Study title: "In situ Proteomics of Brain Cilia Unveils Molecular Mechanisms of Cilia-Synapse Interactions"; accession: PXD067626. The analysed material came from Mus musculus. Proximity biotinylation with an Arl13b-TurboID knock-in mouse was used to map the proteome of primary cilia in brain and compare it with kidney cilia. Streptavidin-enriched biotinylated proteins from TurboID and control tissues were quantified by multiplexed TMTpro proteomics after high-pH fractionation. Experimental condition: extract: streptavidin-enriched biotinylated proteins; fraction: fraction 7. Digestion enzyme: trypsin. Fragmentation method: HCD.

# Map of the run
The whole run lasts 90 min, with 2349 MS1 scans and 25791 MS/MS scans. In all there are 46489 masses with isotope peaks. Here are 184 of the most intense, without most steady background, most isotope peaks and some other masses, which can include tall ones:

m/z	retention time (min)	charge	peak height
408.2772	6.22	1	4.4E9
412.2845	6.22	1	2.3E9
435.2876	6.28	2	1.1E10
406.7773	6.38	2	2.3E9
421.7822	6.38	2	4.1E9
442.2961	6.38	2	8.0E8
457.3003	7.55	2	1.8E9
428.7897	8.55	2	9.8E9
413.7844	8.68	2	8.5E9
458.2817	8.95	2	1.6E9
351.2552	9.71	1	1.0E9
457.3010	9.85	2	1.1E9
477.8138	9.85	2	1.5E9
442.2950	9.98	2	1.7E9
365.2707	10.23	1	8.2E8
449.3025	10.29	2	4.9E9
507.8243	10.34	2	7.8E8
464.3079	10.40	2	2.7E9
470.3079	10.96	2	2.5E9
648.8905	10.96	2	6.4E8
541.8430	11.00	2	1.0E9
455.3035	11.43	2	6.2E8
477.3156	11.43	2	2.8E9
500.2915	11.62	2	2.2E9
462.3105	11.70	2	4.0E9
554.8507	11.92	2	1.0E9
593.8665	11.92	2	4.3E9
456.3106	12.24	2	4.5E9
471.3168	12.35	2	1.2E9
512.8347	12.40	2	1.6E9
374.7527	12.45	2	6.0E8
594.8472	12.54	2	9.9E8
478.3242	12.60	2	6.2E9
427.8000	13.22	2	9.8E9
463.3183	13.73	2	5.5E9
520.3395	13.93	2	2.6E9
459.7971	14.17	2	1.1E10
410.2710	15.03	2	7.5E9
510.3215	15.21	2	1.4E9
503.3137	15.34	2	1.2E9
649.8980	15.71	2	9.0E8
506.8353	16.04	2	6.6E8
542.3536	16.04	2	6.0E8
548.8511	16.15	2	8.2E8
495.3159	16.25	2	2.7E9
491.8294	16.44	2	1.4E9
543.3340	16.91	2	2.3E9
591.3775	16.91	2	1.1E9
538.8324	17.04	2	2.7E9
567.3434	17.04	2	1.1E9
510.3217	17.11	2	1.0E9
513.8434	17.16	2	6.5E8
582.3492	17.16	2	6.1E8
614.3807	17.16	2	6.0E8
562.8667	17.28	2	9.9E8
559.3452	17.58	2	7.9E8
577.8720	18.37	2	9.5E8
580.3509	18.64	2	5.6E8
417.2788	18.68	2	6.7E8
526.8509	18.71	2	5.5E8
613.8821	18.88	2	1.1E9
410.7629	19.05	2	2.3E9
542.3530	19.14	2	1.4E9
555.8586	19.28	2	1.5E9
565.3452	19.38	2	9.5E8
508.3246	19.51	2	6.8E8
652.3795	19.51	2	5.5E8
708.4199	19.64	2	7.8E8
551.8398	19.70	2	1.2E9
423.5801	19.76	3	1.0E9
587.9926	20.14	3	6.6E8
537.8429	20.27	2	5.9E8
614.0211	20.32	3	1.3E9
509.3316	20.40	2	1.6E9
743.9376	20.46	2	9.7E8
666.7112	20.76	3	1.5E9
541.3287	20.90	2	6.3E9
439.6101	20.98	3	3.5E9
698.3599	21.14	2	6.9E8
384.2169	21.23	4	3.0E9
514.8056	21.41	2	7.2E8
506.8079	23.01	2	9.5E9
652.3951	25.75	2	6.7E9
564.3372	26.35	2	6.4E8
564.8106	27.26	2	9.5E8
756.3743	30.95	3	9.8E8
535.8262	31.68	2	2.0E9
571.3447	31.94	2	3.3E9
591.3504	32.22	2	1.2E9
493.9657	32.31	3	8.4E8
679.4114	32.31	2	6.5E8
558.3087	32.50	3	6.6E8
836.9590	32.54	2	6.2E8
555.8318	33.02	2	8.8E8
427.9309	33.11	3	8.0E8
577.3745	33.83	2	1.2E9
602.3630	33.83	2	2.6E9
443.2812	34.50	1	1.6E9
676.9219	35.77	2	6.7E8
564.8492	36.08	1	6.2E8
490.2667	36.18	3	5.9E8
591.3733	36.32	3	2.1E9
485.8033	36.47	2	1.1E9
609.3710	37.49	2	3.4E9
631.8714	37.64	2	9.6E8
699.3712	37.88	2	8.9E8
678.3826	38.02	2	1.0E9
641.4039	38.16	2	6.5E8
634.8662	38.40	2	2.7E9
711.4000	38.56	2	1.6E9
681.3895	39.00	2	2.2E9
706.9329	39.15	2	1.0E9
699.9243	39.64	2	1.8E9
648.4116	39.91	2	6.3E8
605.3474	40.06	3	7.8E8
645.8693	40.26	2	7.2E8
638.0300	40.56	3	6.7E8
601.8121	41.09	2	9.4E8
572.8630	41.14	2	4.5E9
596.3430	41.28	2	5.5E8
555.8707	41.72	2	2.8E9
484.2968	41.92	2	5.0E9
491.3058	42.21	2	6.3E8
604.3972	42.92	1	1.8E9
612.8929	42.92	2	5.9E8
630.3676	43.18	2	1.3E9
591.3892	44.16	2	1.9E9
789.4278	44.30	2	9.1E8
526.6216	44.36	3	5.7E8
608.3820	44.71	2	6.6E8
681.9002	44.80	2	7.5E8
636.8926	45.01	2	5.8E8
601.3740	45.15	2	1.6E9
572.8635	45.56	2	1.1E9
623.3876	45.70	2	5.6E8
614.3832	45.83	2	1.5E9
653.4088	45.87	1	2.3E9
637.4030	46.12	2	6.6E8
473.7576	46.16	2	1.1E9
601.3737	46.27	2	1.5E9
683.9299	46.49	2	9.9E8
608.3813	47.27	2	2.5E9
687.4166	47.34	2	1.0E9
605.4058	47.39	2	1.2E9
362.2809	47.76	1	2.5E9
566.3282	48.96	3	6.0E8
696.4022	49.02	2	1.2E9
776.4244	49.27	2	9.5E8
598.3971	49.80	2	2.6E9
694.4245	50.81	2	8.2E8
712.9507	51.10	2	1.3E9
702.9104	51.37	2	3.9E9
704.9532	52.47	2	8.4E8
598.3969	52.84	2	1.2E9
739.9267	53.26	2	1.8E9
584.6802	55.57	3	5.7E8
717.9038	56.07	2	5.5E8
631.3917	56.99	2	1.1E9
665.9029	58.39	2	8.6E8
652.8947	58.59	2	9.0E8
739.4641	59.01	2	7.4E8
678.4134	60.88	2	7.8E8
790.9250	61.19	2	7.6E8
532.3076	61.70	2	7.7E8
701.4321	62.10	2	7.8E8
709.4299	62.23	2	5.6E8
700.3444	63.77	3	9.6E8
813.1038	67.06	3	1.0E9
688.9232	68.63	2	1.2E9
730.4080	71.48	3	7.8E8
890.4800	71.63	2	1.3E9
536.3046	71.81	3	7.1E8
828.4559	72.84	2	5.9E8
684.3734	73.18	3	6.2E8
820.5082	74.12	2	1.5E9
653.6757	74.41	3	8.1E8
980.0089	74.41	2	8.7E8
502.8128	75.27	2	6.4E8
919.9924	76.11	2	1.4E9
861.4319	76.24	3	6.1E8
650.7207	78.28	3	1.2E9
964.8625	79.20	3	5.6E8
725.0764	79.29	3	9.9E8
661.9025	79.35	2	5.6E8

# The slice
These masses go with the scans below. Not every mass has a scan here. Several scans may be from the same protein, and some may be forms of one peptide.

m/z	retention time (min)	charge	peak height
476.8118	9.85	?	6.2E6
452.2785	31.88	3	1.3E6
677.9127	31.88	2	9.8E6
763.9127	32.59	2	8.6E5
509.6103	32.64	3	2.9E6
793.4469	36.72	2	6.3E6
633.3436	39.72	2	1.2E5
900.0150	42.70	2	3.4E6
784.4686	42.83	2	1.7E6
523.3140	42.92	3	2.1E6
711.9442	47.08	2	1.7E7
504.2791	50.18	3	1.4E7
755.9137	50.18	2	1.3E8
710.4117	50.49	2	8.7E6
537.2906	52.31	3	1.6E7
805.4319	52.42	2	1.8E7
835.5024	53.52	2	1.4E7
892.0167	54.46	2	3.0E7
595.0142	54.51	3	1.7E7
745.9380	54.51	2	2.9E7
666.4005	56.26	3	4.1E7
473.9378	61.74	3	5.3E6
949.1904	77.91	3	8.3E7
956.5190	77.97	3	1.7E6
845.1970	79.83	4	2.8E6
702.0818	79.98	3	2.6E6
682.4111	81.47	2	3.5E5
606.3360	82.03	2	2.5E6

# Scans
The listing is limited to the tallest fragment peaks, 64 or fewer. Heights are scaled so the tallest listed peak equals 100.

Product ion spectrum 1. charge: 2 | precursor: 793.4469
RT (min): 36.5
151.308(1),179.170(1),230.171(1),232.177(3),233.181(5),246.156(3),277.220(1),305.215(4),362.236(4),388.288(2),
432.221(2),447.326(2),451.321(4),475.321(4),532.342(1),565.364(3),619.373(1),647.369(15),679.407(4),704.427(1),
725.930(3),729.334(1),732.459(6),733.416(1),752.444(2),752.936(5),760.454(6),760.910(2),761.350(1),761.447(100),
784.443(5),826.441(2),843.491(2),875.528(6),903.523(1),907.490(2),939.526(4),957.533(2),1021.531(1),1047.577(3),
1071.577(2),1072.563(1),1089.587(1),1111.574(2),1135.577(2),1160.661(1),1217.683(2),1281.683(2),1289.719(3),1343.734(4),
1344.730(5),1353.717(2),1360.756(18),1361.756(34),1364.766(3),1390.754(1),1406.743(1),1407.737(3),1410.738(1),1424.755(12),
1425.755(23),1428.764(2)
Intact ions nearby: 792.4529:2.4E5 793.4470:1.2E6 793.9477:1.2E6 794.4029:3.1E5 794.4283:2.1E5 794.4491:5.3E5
Best match: (+304.21)-GLGDIM(+15.99)NNK(+304.21)
ID confidence: very high
Source protein: Ryanodine receptor 2 (Ryr2, E9Q401) (or a close relative)
Annotated peaks: tag ion (305.215), b1 (362.236), a2 (447.326), y1 (451.321), b2 (475.321), b3 (532.342), y2 (565.364), a4 (619.373), b4 (647.369), y3 (679.407), a5 (732.459), b5 (760.454), precursor-CH4SO 2+ (761.447), precursor-H2O 2+ (784.443), y4 (826.441), b6-CH4SO (843.491), y5-CH4SO (875.528), b6 (907.490), y5 (939.526), b7-CH4SO (957.533), b7 (1021.531), y7-CH4SO (1047.577), b8-CH4SO (1071.577), y7 (1111.574), b8 (1135.577), y8-CH4SO (1160.661)

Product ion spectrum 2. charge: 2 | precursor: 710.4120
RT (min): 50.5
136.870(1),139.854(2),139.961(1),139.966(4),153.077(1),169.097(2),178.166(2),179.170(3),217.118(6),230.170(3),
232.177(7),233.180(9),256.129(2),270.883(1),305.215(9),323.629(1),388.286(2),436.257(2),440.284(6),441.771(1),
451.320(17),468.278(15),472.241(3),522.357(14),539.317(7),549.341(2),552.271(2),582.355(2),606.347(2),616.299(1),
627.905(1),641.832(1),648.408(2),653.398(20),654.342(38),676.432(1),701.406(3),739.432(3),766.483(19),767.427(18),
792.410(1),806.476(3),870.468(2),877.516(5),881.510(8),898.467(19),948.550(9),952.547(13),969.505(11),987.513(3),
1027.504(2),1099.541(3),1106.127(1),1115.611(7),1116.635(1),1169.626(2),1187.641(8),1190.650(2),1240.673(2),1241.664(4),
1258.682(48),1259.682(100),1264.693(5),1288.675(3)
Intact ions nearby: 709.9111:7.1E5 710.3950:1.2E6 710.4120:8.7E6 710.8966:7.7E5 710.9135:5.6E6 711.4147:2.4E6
Best match: (+304.21)-YADIMAK(+304.21)
ID confidence: very high
Source protein: Ryanodine receptor 2 (Ryr2, E9Q401) (or a close relative)
Annotated peaks: tag ion (305.215), a1 (440.284), y1 (451.320), b1 (468.278), y2 (522.357), b2 (539.317), y3 (653.398), b3 (654.342), precursor-H2O 2+ (701.406), a4 (739.432), y4 (766.483), b4 (767.427), a5 (870.468), y5 (881.510), b5 (898.467), y6 (952.547), b6 (969.505)

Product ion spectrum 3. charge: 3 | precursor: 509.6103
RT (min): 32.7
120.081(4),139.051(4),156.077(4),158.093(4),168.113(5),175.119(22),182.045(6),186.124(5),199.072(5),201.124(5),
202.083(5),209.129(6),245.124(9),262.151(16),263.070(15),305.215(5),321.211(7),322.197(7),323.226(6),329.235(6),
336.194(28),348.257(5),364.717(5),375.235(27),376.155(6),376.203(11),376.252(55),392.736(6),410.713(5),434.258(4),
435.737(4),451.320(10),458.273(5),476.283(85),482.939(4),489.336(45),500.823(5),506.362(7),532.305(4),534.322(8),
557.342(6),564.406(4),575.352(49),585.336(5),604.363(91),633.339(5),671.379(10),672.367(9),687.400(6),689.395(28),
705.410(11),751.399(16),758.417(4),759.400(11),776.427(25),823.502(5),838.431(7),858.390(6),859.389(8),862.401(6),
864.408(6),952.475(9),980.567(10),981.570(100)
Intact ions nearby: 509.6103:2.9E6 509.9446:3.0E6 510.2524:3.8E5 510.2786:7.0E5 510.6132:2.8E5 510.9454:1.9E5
Best match: (+304.21)-AIDM(+15.99)SNVTLSR
ID confidence: very high
Source protein: Ryanodine receptor 2 (Ryr2, E9Q401)
Annotated peaks: y1-NH3 (158.093), y1 (175.119), int. VT (201.124), int. SN (202.083), y2-NH3 (245.124), y2 (262.151), int. DM(+15.99) (263.070), tag ion (305.215), y6-H2O 2+ (336.194), a1 (348.257), y3 (375.235), int. IDM(+15.99) (376.155), b1 (376.252), y4-H2O (458.273), y4 (476.283), b2 (489.336), y5-H2O (557.342), y5 (575.352), b3 (604.363), y6-H2O (671.379), y6-NH3 (672.367), b4-CH4SO (687.400), y6 (689.395), b4 (751.399), y7-H2O (758.417), y7-NH3 (759.400), y7 (776.427), b5 (838.431), b6 (952.475)

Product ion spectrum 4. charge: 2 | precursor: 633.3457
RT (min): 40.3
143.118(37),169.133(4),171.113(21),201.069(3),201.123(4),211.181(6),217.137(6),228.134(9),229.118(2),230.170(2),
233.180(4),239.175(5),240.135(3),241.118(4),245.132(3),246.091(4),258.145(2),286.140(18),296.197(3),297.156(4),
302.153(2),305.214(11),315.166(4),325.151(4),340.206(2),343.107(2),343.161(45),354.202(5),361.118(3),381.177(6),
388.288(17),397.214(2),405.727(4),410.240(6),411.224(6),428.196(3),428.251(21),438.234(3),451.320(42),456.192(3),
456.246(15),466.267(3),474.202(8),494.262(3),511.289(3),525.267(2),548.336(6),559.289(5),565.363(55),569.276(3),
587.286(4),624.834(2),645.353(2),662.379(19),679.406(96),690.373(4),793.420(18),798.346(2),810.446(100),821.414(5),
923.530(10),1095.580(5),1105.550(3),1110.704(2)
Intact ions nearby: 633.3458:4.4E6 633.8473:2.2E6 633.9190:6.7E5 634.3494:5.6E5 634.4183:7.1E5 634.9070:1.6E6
Compared with scan 1, this peptide measures about 320.20 Da lighter. Recurring here: scan 1's y1, y2 and y3. Shifted by that mass: that scan's b6 to 587.286.
Best match: GLGDIMNNK(+304.21)
ID confidence: very high
Source protein: Ryanodine receptor 2 (Ryr2, E9Q401) (or a close relative)
Annotated peaks: a2 (143.118), b2 (171.113), int. DI-CO (201.123), int. IM-CO (217.137), b3 (228.134), int. DI (229.118), int. IM (245.132), int. MN (246.091), int. LGD (286.140), tag ion (305.214), a4 (315.166), b4-H2O (325.151), b4 (343.161), y4-NH3 2+ (397.214), y4 2+ (405.727), a5 (428.251), b5-H2O (438.234), y1 (451.320), b5 (456.246), int. DIMN (474.202), y2-NH3 (548.336), a6 (559.289), y2 (565.363), b6-H2O (569.276), b6 (587.286), precursor-NH3 2+ (624.834), y3-NH3 (662.379), y3 (679.406), y4-NH3 (793.420), b8-NH3 (798.346), y4 (810.446), y5 (923.530), y7 (1095.580)

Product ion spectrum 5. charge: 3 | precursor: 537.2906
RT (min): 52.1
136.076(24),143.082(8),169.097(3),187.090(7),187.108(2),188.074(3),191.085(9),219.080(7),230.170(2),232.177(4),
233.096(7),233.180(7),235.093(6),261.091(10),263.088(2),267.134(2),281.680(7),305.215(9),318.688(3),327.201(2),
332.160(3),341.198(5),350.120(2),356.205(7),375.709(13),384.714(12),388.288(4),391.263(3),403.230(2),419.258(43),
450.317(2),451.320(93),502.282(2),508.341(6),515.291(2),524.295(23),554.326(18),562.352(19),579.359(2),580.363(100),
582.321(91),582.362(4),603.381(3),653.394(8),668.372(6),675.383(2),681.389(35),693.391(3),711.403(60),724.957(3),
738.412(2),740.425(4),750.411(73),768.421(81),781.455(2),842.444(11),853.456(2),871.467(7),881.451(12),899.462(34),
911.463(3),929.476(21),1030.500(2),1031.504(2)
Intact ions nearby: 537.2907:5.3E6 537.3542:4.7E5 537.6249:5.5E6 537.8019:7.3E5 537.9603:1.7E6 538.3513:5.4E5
Best match: (+304.21)-NYVSMMEK(+304.21)
ID confidence: very high
Source protein: Ryanodine receptor 2 (Ryr2, E9Q401)
Annotated peaks: immonium Y (136.076), int. VS-H2O (169.097), int. VS (187.108), int. SM-CO (191.085), int. SM (219.080), int. ME-CO (233.096), int. MM-CO (235.093), int. ME (261.091), int. MM (263.088), y2-H2O 2+ (281.680), tag ion (305.215), int. SMM (350.120), y3 2+ (356.205), a1 (391.263), b1 (419.258), y1 (451.320), a2 (554.326), y2-H2O (562.352), y2 (580.363), b2 (582.321), a3 (653.394), b3 (681.389), y3-H2O (693.391), y3 (711.403), a4 (740.425), b4-H2O (750.411), b4 (768.421), y4 (842.444), a5 (871.467), b5-H2O (881.451), b5 (899.462), y5-H2O (911.463), y5 (929.476), b6 (1030.500), b6 isotope (1031.504)

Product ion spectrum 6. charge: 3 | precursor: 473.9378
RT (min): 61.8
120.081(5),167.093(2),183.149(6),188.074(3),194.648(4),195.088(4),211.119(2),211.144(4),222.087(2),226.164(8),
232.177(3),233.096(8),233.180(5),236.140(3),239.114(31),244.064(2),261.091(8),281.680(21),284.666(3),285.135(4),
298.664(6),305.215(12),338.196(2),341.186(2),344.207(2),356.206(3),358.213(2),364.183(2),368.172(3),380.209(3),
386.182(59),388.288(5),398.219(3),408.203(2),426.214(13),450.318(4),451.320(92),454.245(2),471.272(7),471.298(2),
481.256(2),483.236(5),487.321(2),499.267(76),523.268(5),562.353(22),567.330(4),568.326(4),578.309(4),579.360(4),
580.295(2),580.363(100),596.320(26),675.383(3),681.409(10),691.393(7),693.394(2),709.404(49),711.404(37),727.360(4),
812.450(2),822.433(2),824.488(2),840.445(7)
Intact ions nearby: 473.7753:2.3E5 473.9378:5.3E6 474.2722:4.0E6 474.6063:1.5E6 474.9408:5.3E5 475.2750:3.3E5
Best match: THFLPLMEK(+304.21)
ID confidence: very high
Source protein: Ryanodine receptor 2 (Ryr2, E9Q401)
Annotated peaks: immonium F (120.081), int. LP-CO (183.149), a2 (211.119), int. LP (211.144), y1 2+ (226.164), int. ME-CO (233.096), b2 (239.114), int. ME (261.091), y2-H2O 2+ (281.680), int. HF (285.135), b5 2+ (298.664), tag ion (305.215), y3 2+ (356.206), int. FLP (358.213), b3-H2O (368.172), b3 (386.182), int. HFL (398.219), y1 (451.320), a4 (471.272), int. FLPL (471.298), b4-H2O (481.256), b4 (499.267), y2-H2O (562.353), a5 (568.326), b5-H2O (578.309), y2 (580.363), b5 (596.320), a6 (681.409), b6-H2O (691.393), y3-H2O (693.394), b6 (709.404), y3 (711.404), a7 (812.450), b7-H2O (822.433), y4 (824.488), b7 (840.445)

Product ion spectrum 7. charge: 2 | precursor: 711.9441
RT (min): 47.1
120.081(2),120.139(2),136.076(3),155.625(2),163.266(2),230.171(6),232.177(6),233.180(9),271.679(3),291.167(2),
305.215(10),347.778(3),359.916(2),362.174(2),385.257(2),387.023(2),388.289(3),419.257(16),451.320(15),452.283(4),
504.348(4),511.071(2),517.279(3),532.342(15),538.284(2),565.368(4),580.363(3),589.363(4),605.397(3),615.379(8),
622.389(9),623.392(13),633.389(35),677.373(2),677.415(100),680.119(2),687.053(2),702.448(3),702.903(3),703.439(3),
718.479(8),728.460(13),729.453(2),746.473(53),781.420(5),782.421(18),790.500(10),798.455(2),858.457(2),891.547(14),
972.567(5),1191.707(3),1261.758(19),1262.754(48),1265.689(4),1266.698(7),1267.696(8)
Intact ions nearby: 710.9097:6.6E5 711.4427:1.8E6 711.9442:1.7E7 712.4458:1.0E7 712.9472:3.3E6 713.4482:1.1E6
Best match: (+304.21)-NITIPEK(+304.21)
ID confidence: very high
Source protein: Ryanodine receptor 2 (Ryr2, E9Q401)
Annotated peaks: tag ion (305.215), b1 (419.257), y1 (451.320), a2 (504.348), b2 (532.342), y2 (580.363), a3 (605.397), b3-H2O (615.379), b3 (633.389), y3 (677.415), a4 (718.479), b4-H2O (728.460), b4-NH3 (729.453), b4 (746.473), y4 (790.500), y5 (891.547), b6 (972.567)

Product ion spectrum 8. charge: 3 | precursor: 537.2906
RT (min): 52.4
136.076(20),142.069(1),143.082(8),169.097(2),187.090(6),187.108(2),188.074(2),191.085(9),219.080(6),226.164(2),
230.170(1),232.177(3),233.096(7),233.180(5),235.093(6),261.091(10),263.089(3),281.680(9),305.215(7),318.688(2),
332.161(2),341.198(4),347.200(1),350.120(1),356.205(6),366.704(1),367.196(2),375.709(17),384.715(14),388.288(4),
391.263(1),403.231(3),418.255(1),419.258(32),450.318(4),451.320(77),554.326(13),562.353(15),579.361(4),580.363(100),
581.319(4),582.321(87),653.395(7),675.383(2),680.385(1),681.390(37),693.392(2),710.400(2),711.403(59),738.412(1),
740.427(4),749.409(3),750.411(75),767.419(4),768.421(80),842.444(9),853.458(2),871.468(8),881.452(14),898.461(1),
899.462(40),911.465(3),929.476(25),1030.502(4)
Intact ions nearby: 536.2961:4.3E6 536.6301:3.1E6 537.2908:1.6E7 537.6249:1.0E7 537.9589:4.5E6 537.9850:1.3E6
The same precursor as scan 5 and at about the same time. The peaks in common include scan 5's b5, b6, y1, y2, y3, y3 2+, y4 and y5.
Best match: (+304.21)-NYVSMMEK(+304.21)
ID confidence: very high
Source protein: Ryanodine receptor 2 (Ryr2, E9Q401)
Annotated peaks: immonium Y (136.076), int. VS-H2O (169.097), int. VS (187.108), int. SM-CO (191.085), int. SM (219.080), y1 2+ (226.164), int. ME-CO (233.096), int. MM-CO (235.093), int. ME (261.091), int. MM (263.089), y2-H2O 2+ (281.680), tag ion (305.215), y3-H2O 2+ (347.200), int. SMM (350.120), y3 2+ (356.205), a1 (391.263), b1 (419.258), y1 (451.320), a2 (554.326), y2-H2O (562.353), y2 (580.363), b2 (582.321), a3 (653.395), b3 (681.390), y3-H2O (693.392), y3 (711.403), a4 (740.427), b4-H2O (750.411), b4 (768.421), y4 (842.444), a5 (871.468), b5-H2O (881.452), b5 (899.462), y5-H2O (911.465), y5 (929.476), b6 (1030.502)

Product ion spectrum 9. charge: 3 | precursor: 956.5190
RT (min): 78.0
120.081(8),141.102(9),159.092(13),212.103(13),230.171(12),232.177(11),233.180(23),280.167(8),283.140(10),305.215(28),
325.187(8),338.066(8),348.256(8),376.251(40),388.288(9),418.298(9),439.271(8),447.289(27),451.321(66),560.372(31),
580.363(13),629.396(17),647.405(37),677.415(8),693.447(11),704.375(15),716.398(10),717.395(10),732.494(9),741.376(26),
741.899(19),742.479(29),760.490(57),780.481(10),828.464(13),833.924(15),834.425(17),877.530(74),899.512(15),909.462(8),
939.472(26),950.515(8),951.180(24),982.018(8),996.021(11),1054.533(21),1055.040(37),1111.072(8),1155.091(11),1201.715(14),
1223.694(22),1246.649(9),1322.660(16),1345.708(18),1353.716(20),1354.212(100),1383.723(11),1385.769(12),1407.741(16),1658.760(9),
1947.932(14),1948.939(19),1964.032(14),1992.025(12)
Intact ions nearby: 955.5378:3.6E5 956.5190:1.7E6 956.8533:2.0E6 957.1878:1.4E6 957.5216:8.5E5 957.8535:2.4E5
Best match: not identified

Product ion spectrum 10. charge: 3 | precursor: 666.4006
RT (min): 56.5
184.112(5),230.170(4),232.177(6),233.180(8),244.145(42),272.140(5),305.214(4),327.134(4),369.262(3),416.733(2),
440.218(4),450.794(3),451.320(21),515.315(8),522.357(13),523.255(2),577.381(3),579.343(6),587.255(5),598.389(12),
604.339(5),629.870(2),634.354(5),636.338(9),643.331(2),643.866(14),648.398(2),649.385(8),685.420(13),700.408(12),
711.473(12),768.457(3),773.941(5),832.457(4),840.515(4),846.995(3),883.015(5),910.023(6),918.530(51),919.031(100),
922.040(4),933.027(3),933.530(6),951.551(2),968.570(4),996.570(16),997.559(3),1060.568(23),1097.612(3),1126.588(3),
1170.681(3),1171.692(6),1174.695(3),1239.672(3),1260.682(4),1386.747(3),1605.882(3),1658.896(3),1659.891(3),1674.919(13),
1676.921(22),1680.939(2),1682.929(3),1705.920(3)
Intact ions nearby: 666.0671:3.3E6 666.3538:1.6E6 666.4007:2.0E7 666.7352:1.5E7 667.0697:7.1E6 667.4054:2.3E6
Best match: (+304.21)-K(+304.21)YEQELFK(+304.21)
ID confidence: very high
Source protein: Ryanodine receptor 2 (Ryr2, E9Q401)
Annotated peaks: tag ion (305.214), b1 2+ (369.262), b2 2+ (450.794), y1 (451.320), b3 2+ (515.315), b4 2+ (579.343), y2 (598.389), b5 2+ (643.866), b6 2+ (700.408), y3 (711.473), b7 2+ (773.941), y4 (840.515), y5-NH3 (951.551), y5 (968.570), y6 (1097.612), y7 (1260.682)

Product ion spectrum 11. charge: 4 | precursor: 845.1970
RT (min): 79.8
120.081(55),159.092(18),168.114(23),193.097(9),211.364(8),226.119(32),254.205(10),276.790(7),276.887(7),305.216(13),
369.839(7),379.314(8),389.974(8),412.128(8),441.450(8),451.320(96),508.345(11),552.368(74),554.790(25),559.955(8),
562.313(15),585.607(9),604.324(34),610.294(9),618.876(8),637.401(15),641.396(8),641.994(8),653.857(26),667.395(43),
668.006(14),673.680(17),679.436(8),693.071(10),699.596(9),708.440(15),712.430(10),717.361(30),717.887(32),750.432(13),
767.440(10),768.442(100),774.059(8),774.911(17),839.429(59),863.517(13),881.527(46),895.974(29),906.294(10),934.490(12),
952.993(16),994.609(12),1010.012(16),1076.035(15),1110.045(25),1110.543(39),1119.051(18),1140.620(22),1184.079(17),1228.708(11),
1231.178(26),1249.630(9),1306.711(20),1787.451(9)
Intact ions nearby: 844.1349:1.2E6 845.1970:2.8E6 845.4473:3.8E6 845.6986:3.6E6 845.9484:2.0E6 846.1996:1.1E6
Best match: (+304.21)-REEQNFVVQNEINNMSFLITDTK(+304.21)
ID confidence: very high
Source protein: Ryanodine receptor 2 (Ryr2, E9Q401)
Annotated peaks: immonium F (120.081), tag ion (305.216), y1 (451.320), y2 (552.368), b6 2+ (554.790), b7 2+ (604.324), b8 2+ (653.857), y3 (667.395), b9 2+ (717.887), y4-H2O (750.432), y4 (768.442), b10 2+ (774.911), b11 2+ (839.429), y5-H2O (863.517), y5 (881.527), b12 2+ (895.974), b13 2+ (952.993), y6 (994.609), b14 2+ (1010.012), b16-H2O 2+ (1110.045), b16-NH3 2+ (1110.543), b16 2+ (1119.051), b17-NH3 2+ (1184.079), y8 (1228.708), b8 (1306.711)

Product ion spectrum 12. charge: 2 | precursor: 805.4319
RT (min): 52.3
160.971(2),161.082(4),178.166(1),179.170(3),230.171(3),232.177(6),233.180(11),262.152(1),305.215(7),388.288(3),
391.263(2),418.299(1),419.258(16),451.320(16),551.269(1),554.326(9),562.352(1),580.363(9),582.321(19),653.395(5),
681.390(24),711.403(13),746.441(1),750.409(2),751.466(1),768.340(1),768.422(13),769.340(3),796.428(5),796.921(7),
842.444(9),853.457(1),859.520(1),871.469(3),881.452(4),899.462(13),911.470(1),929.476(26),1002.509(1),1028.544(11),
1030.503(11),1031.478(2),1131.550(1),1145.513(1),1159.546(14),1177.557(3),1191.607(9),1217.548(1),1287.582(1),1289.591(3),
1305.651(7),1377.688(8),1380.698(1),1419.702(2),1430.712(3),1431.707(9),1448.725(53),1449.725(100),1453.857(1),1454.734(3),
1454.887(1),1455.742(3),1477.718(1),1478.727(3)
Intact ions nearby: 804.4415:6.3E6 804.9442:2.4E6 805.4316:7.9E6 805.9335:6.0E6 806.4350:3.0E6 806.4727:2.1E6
The same neutral mass as scan 5, in a different charge state and at about the same time. Recurring here: that scan's b4, b5, b6, y1, y2, y3, y4 and y5.
Best match: (+304.21)-NYVSMMEK(+304.21)
ID confidence: very high
Source protein: Ryanodine receptor 2 (Ryr2, E9Q401)
Annotated peaks: tag ion (305.215), a1 (391.263), b1 (419.258), y1 (451.320), a2 (554.326), y2-H2O (562.352), y2 (580.363), b2 (582.321), a3 (653.395), b3 (681.390), y3 (711.403), b4-H2O (750.409), b4 (768.422), precursor-H2O 2+ (796.428), precursor-NH3 2+ (796.921), y4 (842.444), a5 (871.469), b5-H2O (881.452), b5 (899.462), y5-H2O (911.470), y5 (929.476), a6 (1002.509), y6 (1028.544), b6 (1030.503), a7 (1131.550), b7 (1159.546), y7 (1191.607)

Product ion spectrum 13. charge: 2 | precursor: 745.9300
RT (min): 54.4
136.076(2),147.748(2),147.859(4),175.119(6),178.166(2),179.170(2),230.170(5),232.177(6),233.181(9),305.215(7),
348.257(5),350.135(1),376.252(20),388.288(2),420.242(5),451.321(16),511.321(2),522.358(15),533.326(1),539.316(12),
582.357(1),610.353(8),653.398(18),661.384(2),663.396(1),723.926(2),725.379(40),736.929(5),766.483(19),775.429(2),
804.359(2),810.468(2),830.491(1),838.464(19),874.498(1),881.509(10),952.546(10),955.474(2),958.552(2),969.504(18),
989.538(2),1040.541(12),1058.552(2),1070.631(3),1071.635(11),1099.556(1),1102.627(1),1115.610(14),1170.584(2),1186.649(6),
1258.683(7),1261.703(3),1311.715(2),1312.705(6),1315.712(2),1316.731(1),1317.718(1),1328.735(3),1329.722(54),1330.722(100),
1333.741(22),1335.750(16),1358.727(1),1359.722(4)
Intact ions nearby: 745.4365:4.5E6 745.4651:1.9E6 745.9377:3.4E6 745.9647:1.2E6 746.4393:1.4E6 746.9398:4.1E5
Relative to scan 2, the neutral mass is about 71.04 Da heavier. Recurring here: that scan's y1, y2, y3, y4, y5 and y6. Shifted by that mass: that scan's b1 to 539.316 (b2 here), b2 to 610.353 (b3 here), b3 to 725.379 (b4 here), b4 to 838.464 (b5 here), b5 to 969.504 (b6 here).
Best match: (+304.21)-AYADIMAK(+304.21)
ID confidence: very high
Source protein: Ryanodine receptor 2 (Ryr2, E9Q401) (or a close relative)
Annotated peaks: immonium Y (136.076), tag ion (305.215), a1 (348.257), int. YAD (350.135), b1 (376.252), y1 (451.321), a2 (511.321), y2 (522.358), b2 (539.316), a3 (582.357), b3 (610.353), y3 (653.398), b4 (725.379), precursor-H2O 2+ (736.929), y4 (766.483), a5 (810.468), b5 (838.464), y5 (881.509), y6 (952.546), b6 (969.504), b7 (1040.541), y7 (1115.610)

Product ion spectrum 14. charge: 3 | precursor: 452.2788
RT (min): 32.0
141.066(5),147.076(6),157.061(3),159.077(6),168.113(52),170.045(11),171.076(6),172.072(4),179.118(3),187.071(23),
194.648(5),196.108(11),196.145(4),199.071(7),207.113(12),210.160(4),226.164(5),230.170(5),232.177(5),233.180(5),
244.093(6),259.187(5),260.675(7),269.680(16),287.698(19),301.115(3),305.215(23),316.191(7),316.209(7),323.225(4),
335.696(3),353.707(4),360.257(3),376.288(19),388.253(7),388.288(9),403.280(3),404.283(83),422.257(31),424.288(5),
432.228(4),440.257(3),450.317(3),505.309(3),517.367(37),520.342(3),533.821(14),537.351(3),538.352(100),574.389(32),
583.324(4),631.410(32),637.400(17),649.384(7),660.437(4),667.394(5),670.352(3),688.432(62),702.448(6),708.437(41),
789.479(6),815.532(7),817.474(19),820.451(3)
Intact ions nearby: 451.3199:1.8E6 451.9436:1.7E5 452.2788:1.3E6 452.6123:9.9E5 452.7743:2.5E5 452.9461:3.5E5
Best match: (+304.21)-VLGGGESK(+304.21)
ID confidence: very high
Source protein: Ryanodine receptor 2 (Ryr2, E9Q401) (or a close relative)
Annotated peaks: int. GE-CO (159.077), int. GGG (172.072), int. GE (187.071), y1 2+ (226.164), int. GGE (244.093), y2-H2O 2+ (260.675), y2 2+ (269.680), int. GGGE (301.115), tag ion (305.215), y4-H2O 2+ (353.707), a1 (376.288), b1 (404.283), b2 (517.367), y2-H2O (520.342), y2 (538.352), b3 (574.389), b4 (631.410), y3-H2O (649.384), a5 (660.437), y3 (667.394), b5 (688.432), a6 (789.479), b6 (817.474), y6-H2O (820.451)

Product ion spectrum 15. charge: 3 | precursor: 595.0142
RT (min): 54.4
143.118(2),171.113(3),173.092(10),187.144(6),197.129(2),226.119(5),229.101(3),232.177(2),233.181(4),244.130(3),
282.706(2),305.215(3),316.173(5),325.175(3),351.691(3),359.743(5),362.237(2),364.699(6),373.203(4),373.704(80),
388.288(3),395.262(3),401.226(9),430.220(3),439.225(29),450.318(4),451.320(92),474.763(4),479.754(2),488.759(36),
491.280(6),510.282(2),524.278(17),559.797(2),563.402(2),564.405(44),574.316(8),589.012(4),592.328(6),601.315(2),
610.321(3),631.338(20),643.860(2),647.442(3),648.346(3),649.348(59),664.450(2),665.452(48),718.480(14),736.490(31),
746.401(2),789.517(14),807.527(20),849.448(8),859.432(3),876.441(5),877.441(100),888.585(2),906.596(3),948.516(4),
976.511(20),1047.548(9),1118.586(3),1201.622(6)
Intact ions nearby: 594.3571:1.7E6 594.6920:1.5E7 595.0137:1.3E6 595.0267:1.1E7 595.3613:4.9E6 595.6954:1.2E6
Best match: (+304.21)-GETGPMVAATLK(+304.21)
ID confidence: very high
Source protein: Ryanodine receptor 2 (Ryr2, E9Q401)
Annotated peaks: int. VA-CO (143.118), int. VA (171.113), int. AT (173.092), int. AAT-H2O (226.119), int. PM (229.101), int. AAT (244.130), y2 2+ (282.706), tag ion (305.215), y4-H2O 2+ (359.743), b1 (362.237), y5-H2O 2+ (395.262), y1 (451.320), b2 (491.280), y2 (564.405), b3-H2O (574.316), precursor-H2O 3+ (589.012), b3 (592.328), b4-H2O (631.338), y3-H2O (647.442), b4 (649.348), y3 (665.452), y4-H2O (718.480), y4 (736.490), b5 (746.401), y5-H2O (789.517), y5 (807.527), a6 (849.448), b6-H2O (859.432), b6 (877.441), y6-H2O (888.585), y6 (906.596), a7 (948.516), b7 (976.511), b8 (1047.548), b9 (1118.586), b10-H2O (1201.622)

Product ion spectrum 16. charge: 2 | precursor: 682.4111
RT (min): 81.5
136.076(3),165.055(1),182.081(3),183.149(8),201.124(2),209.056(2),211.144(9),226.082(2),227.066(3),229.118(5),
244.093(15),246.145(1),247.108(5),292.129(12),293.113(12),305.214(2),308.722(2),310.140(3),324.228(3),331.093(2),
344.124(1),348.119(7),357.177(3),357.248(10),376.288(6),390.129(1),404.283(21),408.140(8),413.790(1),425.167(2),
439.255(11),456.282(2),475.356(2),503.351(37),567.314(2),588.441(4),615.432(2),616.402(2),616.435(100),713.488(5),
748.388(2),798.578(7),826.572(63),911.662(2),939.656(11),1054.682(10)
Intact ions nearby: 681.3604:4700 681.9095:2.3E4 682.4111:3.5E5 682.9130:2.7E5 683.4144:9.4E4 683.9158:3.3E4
Best match: (+304.21)-VVLPLIDQY
ID confidence: very high
Source protein: Ryanodine receptor 2 (Ryr2, E9Q401)
Annotated peaks: immonium Y (136.076), y1 (182.081), int. LP-CO (183.149), int. ID-CO (201.124), int. LP (211.144), int. ID (229.118), int. DQ (244.093), y2-H2O (292.129), y2-NH3 (293.113), tag ion (305.214), y2 (310.140), int. LPL (324.228), int. IDQ (357.177), a1 (376.288), b1 (404.283), y3-NH3 (408.140), y3 (425.167), int. PLID (439.255), a2 (475.356), b2 (503.351), int. PLIDQ (567.314), a3 (588.441), b3 (616.435), b4 (713.488), y6 (748.388), a5 (798.578), b5 (826.572), a6 (911.662), b6 (939.656), b7 (1054.682)

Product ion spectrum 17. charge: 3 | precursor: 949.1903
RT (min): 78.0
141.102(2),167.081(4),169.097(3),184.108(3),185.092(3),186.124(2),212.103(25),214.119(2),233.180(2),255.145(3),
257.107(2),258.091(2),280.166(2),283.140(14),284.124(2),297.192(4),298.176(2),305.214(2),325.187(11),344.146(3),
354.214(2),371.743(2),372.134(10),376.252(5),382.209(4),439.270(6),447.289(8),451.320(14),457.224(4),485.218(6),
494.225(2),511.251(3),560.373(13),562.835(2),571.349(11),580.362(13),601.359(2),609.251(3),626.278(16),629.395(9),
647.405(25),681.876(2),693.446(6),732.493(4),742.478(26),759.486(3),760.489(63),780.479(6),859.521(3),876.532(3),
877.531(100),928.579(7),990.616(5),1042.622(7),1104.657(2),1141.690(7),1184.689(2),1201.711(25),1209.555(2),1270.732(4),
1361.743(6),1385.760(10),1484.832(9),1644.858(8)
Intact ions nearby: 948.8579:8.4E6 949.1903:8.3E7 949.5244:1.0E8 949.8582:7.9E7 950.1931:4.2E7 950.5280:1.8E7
Best match: (+304.21)-AALSLPANVEDVC(+57.02)PNIPSLEK(+304.21)
ID confidence: very high
Source protein: Ryanodine receptor 2 (Ryr2, E9Q401)
Annotated peaks: int. PA-CO (141.102), int. PS-H2O (167.081), int. PA (169.097), int. PN-CO (184.108), int. PS (185.092), int. NV-CO (186.124), int. PN (212.103), int. NV (214.119), int. C(+57.02)P (258.091), int. SLP-H2O (280.166), int. PAN (283.140), int. SLP (298.176), tag ion (305.214), int. PNI (325.187), int. VED (344.146), int. C(+57.02)PN (372.134), b1 (376.252), int. PANV (382.209), y5 2+ (439.270), b2 (447.289), y1 (451.320), int. C(+57.02)PNI (485.218), int. PANVE (511.251), b3 (560.373), y2 (580.362), y8 2+ (601.359), int. PANVED (626.278), b4-H2O (629.395), b4 (647.405), y3 (693.446), a5 (732.493), b5-H2O (742.478), b5 (760.489), y4 (780.479), y5-H2O (859.521), y5 (877.531), b7 (928.579), y6 (990.616), b8 (1042.622), y7 (1104.657), b9 (1141.690), y8-NH3 (1184.689), y8 (1201.711), b10 (1270.732), y9 (1361.743), b11 (1385.760), b12 (1484.832), b13 (1644.858)

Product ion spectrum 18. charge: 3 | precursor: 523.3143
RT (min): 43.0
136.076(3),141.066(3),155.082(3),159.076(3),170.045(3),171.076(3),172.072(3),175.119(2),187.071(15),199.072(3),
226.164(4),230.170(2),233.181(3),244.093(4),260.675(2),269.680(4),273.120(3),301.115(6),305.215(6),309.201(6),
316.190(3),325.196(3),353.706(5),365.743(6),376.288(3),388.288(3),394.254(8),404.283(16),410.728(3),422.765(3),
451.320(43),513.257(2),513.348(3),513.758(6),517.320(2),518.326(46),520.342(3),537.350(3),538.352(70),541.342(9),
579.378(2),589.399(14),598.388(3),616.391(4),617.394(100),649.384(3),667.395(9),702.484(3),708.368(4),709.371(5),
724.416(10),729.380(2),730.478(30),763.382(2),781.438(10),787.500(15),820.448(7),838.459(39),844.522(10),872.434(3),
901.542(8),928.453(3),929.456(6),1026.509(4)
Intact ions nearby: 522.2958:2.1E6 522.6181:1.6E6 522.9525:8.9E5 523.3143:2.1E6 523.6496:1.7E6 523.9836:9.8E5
Compared with scan 14, this peptide measures about 213.11 Da heavier. Recurring here: scan 14's b1, y1 2+, y2, y2 2+ and y3. Moved by the same mass: scan 14's b2 to 730.478 (b4 here), b3 to 787.500 (b5 here), b4 to 844.522 (b6 here), b5 to 901.542 (b7 here).
Best match: (+304.21)-VNVLGGGESK(+304.21)
ID confidence: very high
Source protein: Ryanodine receptor 2 (Ryr2, E9Q401) (or a close relative)
Annotated peaks: int. GE-CO (159.076), int. GGG (172.072), int. GE (187.071), y1 2+ (226.164), int. GGE (244.093), y2-H2O 2+ (260.675), y2 2+ (269.680), int. GGGE (301.115), tag ion (305.215), y3-H2O 2+ (325.196), y4-H2O 2+ (353.706), a1 (376.288), b1 (404.283), y6-H2O 2+ (410.728), y1 (451.320), b2 (518.326), y2-H2O (520.342), y2 (538.352), a3 (589.399), b3 (617.394), y3-H2O (649.384), y3 (667.395), a4 (702.484), y4 (724.416), b4 (730.478), y5 (781.438), b5 (787.500), y6-H2O (820.448), y6 (838.459), b6 (844.522), b7 (901.542)

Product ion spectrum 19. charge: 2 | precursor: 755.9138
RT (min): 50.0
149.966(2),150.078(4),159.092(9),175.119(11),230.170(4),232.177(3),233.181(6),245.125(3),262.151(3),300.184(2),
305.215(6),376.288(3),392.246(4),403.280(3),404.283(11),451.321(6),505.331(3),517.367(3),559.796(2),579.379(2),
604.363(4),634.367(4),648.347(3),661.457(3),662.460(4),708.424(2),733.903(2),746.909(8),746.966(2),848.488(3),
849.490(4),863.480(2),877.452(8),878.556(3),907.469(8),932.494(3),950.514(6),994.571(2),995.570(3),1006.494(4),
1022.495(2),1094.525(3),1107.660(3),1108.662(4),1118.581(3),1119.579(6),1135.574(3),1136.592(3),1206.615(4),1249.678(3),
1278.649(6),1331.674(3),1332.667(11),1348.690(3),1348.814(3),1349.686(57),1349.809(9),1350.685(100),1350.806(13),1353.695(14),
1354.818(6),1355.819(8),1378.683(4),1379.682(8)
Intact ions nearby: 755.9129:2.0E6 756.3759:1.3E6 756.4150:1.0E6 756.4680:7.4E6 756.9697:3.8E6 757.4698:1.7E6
Compared with scan 3, this peptide measures about 16.00 Da lighter. The peaks in common include scan 3's b3, y1 and y2.
Best match: (+304.21)-AIDMSNVTLSR
ID confidence: high
Source protein: Ryanodine receptor 2 (Ryr2, E9Q401)
Annotated peaks: y1 (175.119), y2-NH3 (245.125), y2 (262.151), tag ion (305.215), b3 (604.363), precursor-H2O 2+ (746.909), y8 (907.469), y9 (1022.495), b8-H2O (1118.581), b8-NH3 (1119.579), y10 (1135.574), b8 (1136.592), b9 (1249.678)

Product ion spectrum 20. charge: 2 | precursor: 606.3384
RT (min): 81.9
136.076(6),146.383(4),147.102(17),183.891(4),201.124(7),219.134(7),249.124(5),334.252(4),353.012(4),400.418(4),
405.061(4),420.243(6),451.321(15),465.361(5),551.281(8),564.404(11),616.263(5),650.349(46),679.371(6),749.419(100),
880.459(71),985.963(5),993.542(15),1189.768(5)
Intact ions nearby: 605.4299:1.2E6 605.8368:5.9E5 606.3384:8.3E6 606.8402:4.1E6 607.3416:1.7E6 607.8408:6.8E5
Best match: (+304.21)-DMVVMLLS
ID confidence: very high
Source protein: Ryanodine receptor 2 (Ryr2, E9Q401) (or a close relative)
Annotated peaks: y2-H2O (201.124), y2 (219.134), b1 (420.243), b2 (551.281), b3 (650.349), b4 (749.419), b5 (880.459), b6 (993.542)

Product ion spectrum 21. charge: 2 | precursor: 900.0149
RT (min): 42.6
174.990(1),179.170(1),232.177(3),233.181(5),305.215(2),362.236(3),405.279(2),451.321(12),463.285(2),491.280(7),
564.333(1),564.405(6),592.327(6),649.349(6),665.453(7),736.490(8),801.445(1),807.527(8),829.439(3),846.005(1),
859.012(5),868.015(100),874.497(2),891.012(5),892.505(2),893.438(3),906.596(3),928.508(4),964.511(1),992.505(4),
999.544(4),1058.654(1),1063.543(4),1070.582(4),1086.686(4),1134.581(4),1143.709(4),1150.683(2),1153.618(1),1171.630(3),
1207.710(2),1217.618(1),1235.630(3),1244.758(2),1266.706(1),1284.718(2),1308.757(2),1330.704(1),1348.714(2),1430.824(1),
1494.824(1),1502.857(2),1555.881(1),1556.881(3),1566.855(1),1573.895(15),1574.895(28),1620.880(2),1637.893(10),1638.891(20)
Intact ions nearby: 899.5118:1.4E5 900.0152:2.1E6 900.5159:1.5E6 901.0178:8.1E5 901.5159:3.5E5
Against scan 15, the neutral mass is about 15.99 Da heavier. The peaks in common include that scan's b3, b4, y1, y2, y3, y4, y5 and y6. Shifted by that mass: scan 15's b6 to 893.438, b7 to 992.505, b8 to 1063.543, b9 to 1134.581.
Best match: (+304.21)-GETGPM(+15.99)VAATLK(+304.21)
ID confidence: very high
Source protein: Ryanodine receptor 2 (Ryr2, E9Q401)
Annotated peaks: tag ion (305.215), b1 (362.236), y1 (451.321), a2 (463.285), b2 (491.280), a3 (564.333), y2 (564.405), b3 (592.327), b4 (649.349), y3 (665.453), y4 (736.490), y5 (807.527), b6-CH4SO (829.439), precursor-CH4SO 2+ (868.015), precursor-H2O 2+ (891.012), b6 (893.438), y6 (906.596), b7-CH4SO (928.508), a7 (964.511), b7 (992.505), b8-CH4SO (999.544), b8 (1063.543), b9-CH4SO (1070.582), y8-CH4SO (1086.686), b9 (1134.581), y9-CH4SO (1143.709), y8 (1150.683), b10-CH4SO (1171.630), y9 (1207.710), b10-H2O (1217.618), b10 (1235.630), y10-CH4SO (1244.758), b11-CH4SO (1284.718), y10 (1308.757), b11-H2O (1330.704), b11 (1348.714)

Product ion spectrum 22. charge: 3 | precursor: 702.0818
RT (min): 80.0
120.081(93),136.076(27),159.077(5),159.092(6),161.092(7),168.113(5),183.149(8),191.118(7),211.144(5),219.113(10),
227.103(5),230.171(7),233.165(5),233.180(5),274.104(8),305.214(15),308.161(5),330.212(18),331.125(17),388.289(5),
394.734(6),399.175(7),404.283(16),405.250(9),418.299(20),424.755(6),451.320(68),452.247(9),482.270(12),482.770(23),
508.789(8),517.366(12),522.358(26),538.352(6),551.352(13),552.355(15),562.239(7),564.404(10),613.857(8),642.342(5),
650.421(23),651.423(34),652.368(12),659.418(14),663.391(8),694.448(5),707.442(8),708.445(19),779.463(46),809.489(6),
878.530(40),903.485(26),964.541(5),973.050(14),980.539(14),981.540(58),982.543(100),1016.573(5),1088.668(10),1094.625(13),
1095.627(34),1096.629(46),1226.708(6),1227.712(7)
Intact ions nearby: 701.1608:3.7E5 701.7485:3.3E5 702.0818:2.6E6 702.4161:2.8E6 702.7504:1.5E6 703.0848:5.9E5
Best match: (+304.21)-LVFDVPLLN(+0.98)EHAK(+304.21)
ID confidence: very high
Source protein: Ryanodine receptor 2 (Ryr2, E9Q401)
Annotated peaks: immonium F (120.081), tag ion (305.214), y3 2+ (330.212), y4 2+ (394.734), b1 (418.299), y1 (451.320), y5 2+ (452.247), y6 2+ (508.789), b2 (517.366), y2 (522.358), y8 2+ (613.857), y3 (659.418), y9 2+ (663.391), b4 (779.463), b5 (878.530), y5 (903.485), y6 (1016.573), b7 (1088.668), y8 (1226.708), y8 isotope (1227.712)

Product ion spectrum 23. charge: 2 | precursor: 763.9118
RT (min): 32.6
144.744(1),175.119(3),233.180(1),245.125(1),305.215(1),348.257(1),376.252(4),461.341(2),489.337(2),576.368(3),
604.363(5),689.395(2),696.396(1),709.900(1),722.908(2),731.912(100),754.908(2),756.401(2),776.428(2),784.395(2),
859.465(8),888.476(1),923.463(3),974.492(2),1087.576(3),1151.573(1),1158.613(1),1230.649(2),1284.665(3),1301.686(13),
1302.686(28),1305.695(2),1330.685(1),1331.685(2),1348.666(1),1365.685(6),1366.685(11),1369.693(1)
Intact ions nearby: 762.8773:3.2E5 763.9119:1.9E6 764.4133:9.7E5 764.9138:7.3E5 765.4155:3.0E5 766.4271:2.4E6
Same neutral mass as scan 3, in a different charge state and at about the same time. The peaks in common include that scan's b1, b2, b3, y1, y6 and y7.
Best match: (+304.21)-AIDM(+15.99)SNVTLSR
ID confidence: high
Source protein: Ryanodine receptor 2 (Ryr2, E9Q401)
Annotated peaks: y1 (175.119), y2-NH3 (245.125), tag ion (305.215), a1 (348.257), b1 (376.252), a2 (461.341), b2 (489.337), a3 (576.368), b3 (604.363), y6 (689.395), precursor-CH4SO 2+ (731.912), precursor-H2O 2+ (754.908), y7 (776.428), y8-CH4SO (859.465), b6-CH4SO (888.476), y8 (923.463), y9-CH4SO (974.492), y10-CH4SO (1087.576), y10 (1151.573)

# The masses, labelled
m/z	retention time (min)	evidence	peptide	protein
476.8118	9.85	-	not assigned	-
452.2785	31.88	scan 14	(+304.21)-VLGGGESK(+304.21)	Ryr2 (or a close relative)
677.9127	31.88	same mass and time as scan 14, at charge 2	(+304.21)-VLGGGESK(+304.21)	Ryr2 (or a close relative)
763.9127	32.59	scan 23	(+304.21)-AIDM(+15.99)SNVTLSR	Ryr2
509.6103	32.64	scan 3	(+304.21)-AIDM(+15.99)SNVTLSR	Ryr2
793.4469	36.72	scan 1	(+304.21)-GLGDIM(+15.99)NNK(+304.21)	Ryr2 (or a close relative)
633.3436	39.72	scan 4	GLGDIMNNK(+304.21)	Ryr2 (or a close relative)
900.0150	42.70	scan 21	(+304.21)-GETGPM(+15.99)VAATLK(+304.21)	Ryr2
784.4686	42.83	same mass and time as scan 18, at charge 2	(+304.21)-VNVLGGGESK(+304.21)	Ryr2 (or a close relative)
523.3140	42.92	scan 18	(+304.21)-VNVLGGGESK(+304.21)	Ryr2 (or a close relative)
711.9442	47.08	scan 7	(+304.21)-NITIPEK(+304.21)	Ryr2
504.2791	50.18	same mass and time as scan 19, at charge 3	(+304.21)-AIDMSNVTLSR	Ryr2
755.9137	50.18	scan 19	(+304.21)-AIDMSNVTLSR	Ryr2
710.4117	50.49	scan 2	(+304.21)-YADIMAK(+304.21)	Ryr2 (or a close relative)
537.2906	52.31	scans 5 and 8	(+304.21)-NYVSMMEK(+304.21)	Ryr2
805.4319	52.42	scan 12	(+304.21)-NYVSMMEK(+304.21)	Ryr2
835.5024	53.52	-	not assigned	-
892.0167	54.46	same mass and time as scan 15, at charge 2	(+304.21)-GETGPMVAATLK(+304.21)	Ryr2
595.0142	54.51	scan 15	(+304.21)-GETGPMVAATLK(+304.21)	Ryr2
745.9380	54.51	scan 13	(+304.21)-AYADIMAK(+304.21)	Ryr2 (or a close relative)
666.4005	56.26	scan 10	(+304.21)-K(+304.21)YEQELFK(+304.21)	Ryr2
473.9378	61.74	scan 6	THFLPLMEK(+304.21)	Ryr2
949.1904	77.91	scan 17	(+304.21)-AALSLPANVEDVC(+57.02)PNIPSLEK(+304.21)	Ryr2
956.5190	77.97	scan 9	not assigned	-
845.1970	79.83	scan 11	(+304.21)-REEQNFVVQNEINNMSFLITDTK(+304.21)	Ryr2
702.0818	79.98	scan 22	(+304.21)-LVFDVPLLN(+0.98)EHAK(+304.21)	Ryr2
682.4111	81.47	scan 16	(+304.21)-VVLPLIDQY	Ryr2
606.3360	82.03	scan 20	(+304.21)-DMVVMLLS	Ryr2 (or a close relative)

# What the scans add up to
- Scans 1, 2, 3, 4, 5, 6, 7, 8, 10, 11, 12, 13, 14, 15, 16, 17, 18, 19, 20, 21, 22 and 23: 16 peptides of Ryanodine receptor 2 (Ryr2, E9Q401). These scans cover residues 2144-2152, 2175-2184, 2591-2603, 2655-2662, 2683-2690, 2709-2715, 2824-2834, 2965-2973, 3192-3212, 3316-3324, 3413-3435, 3689-3696, 3748-3759 and 3976-3983 of its 4966 residues. 6 of the peptides could also come from a close relative.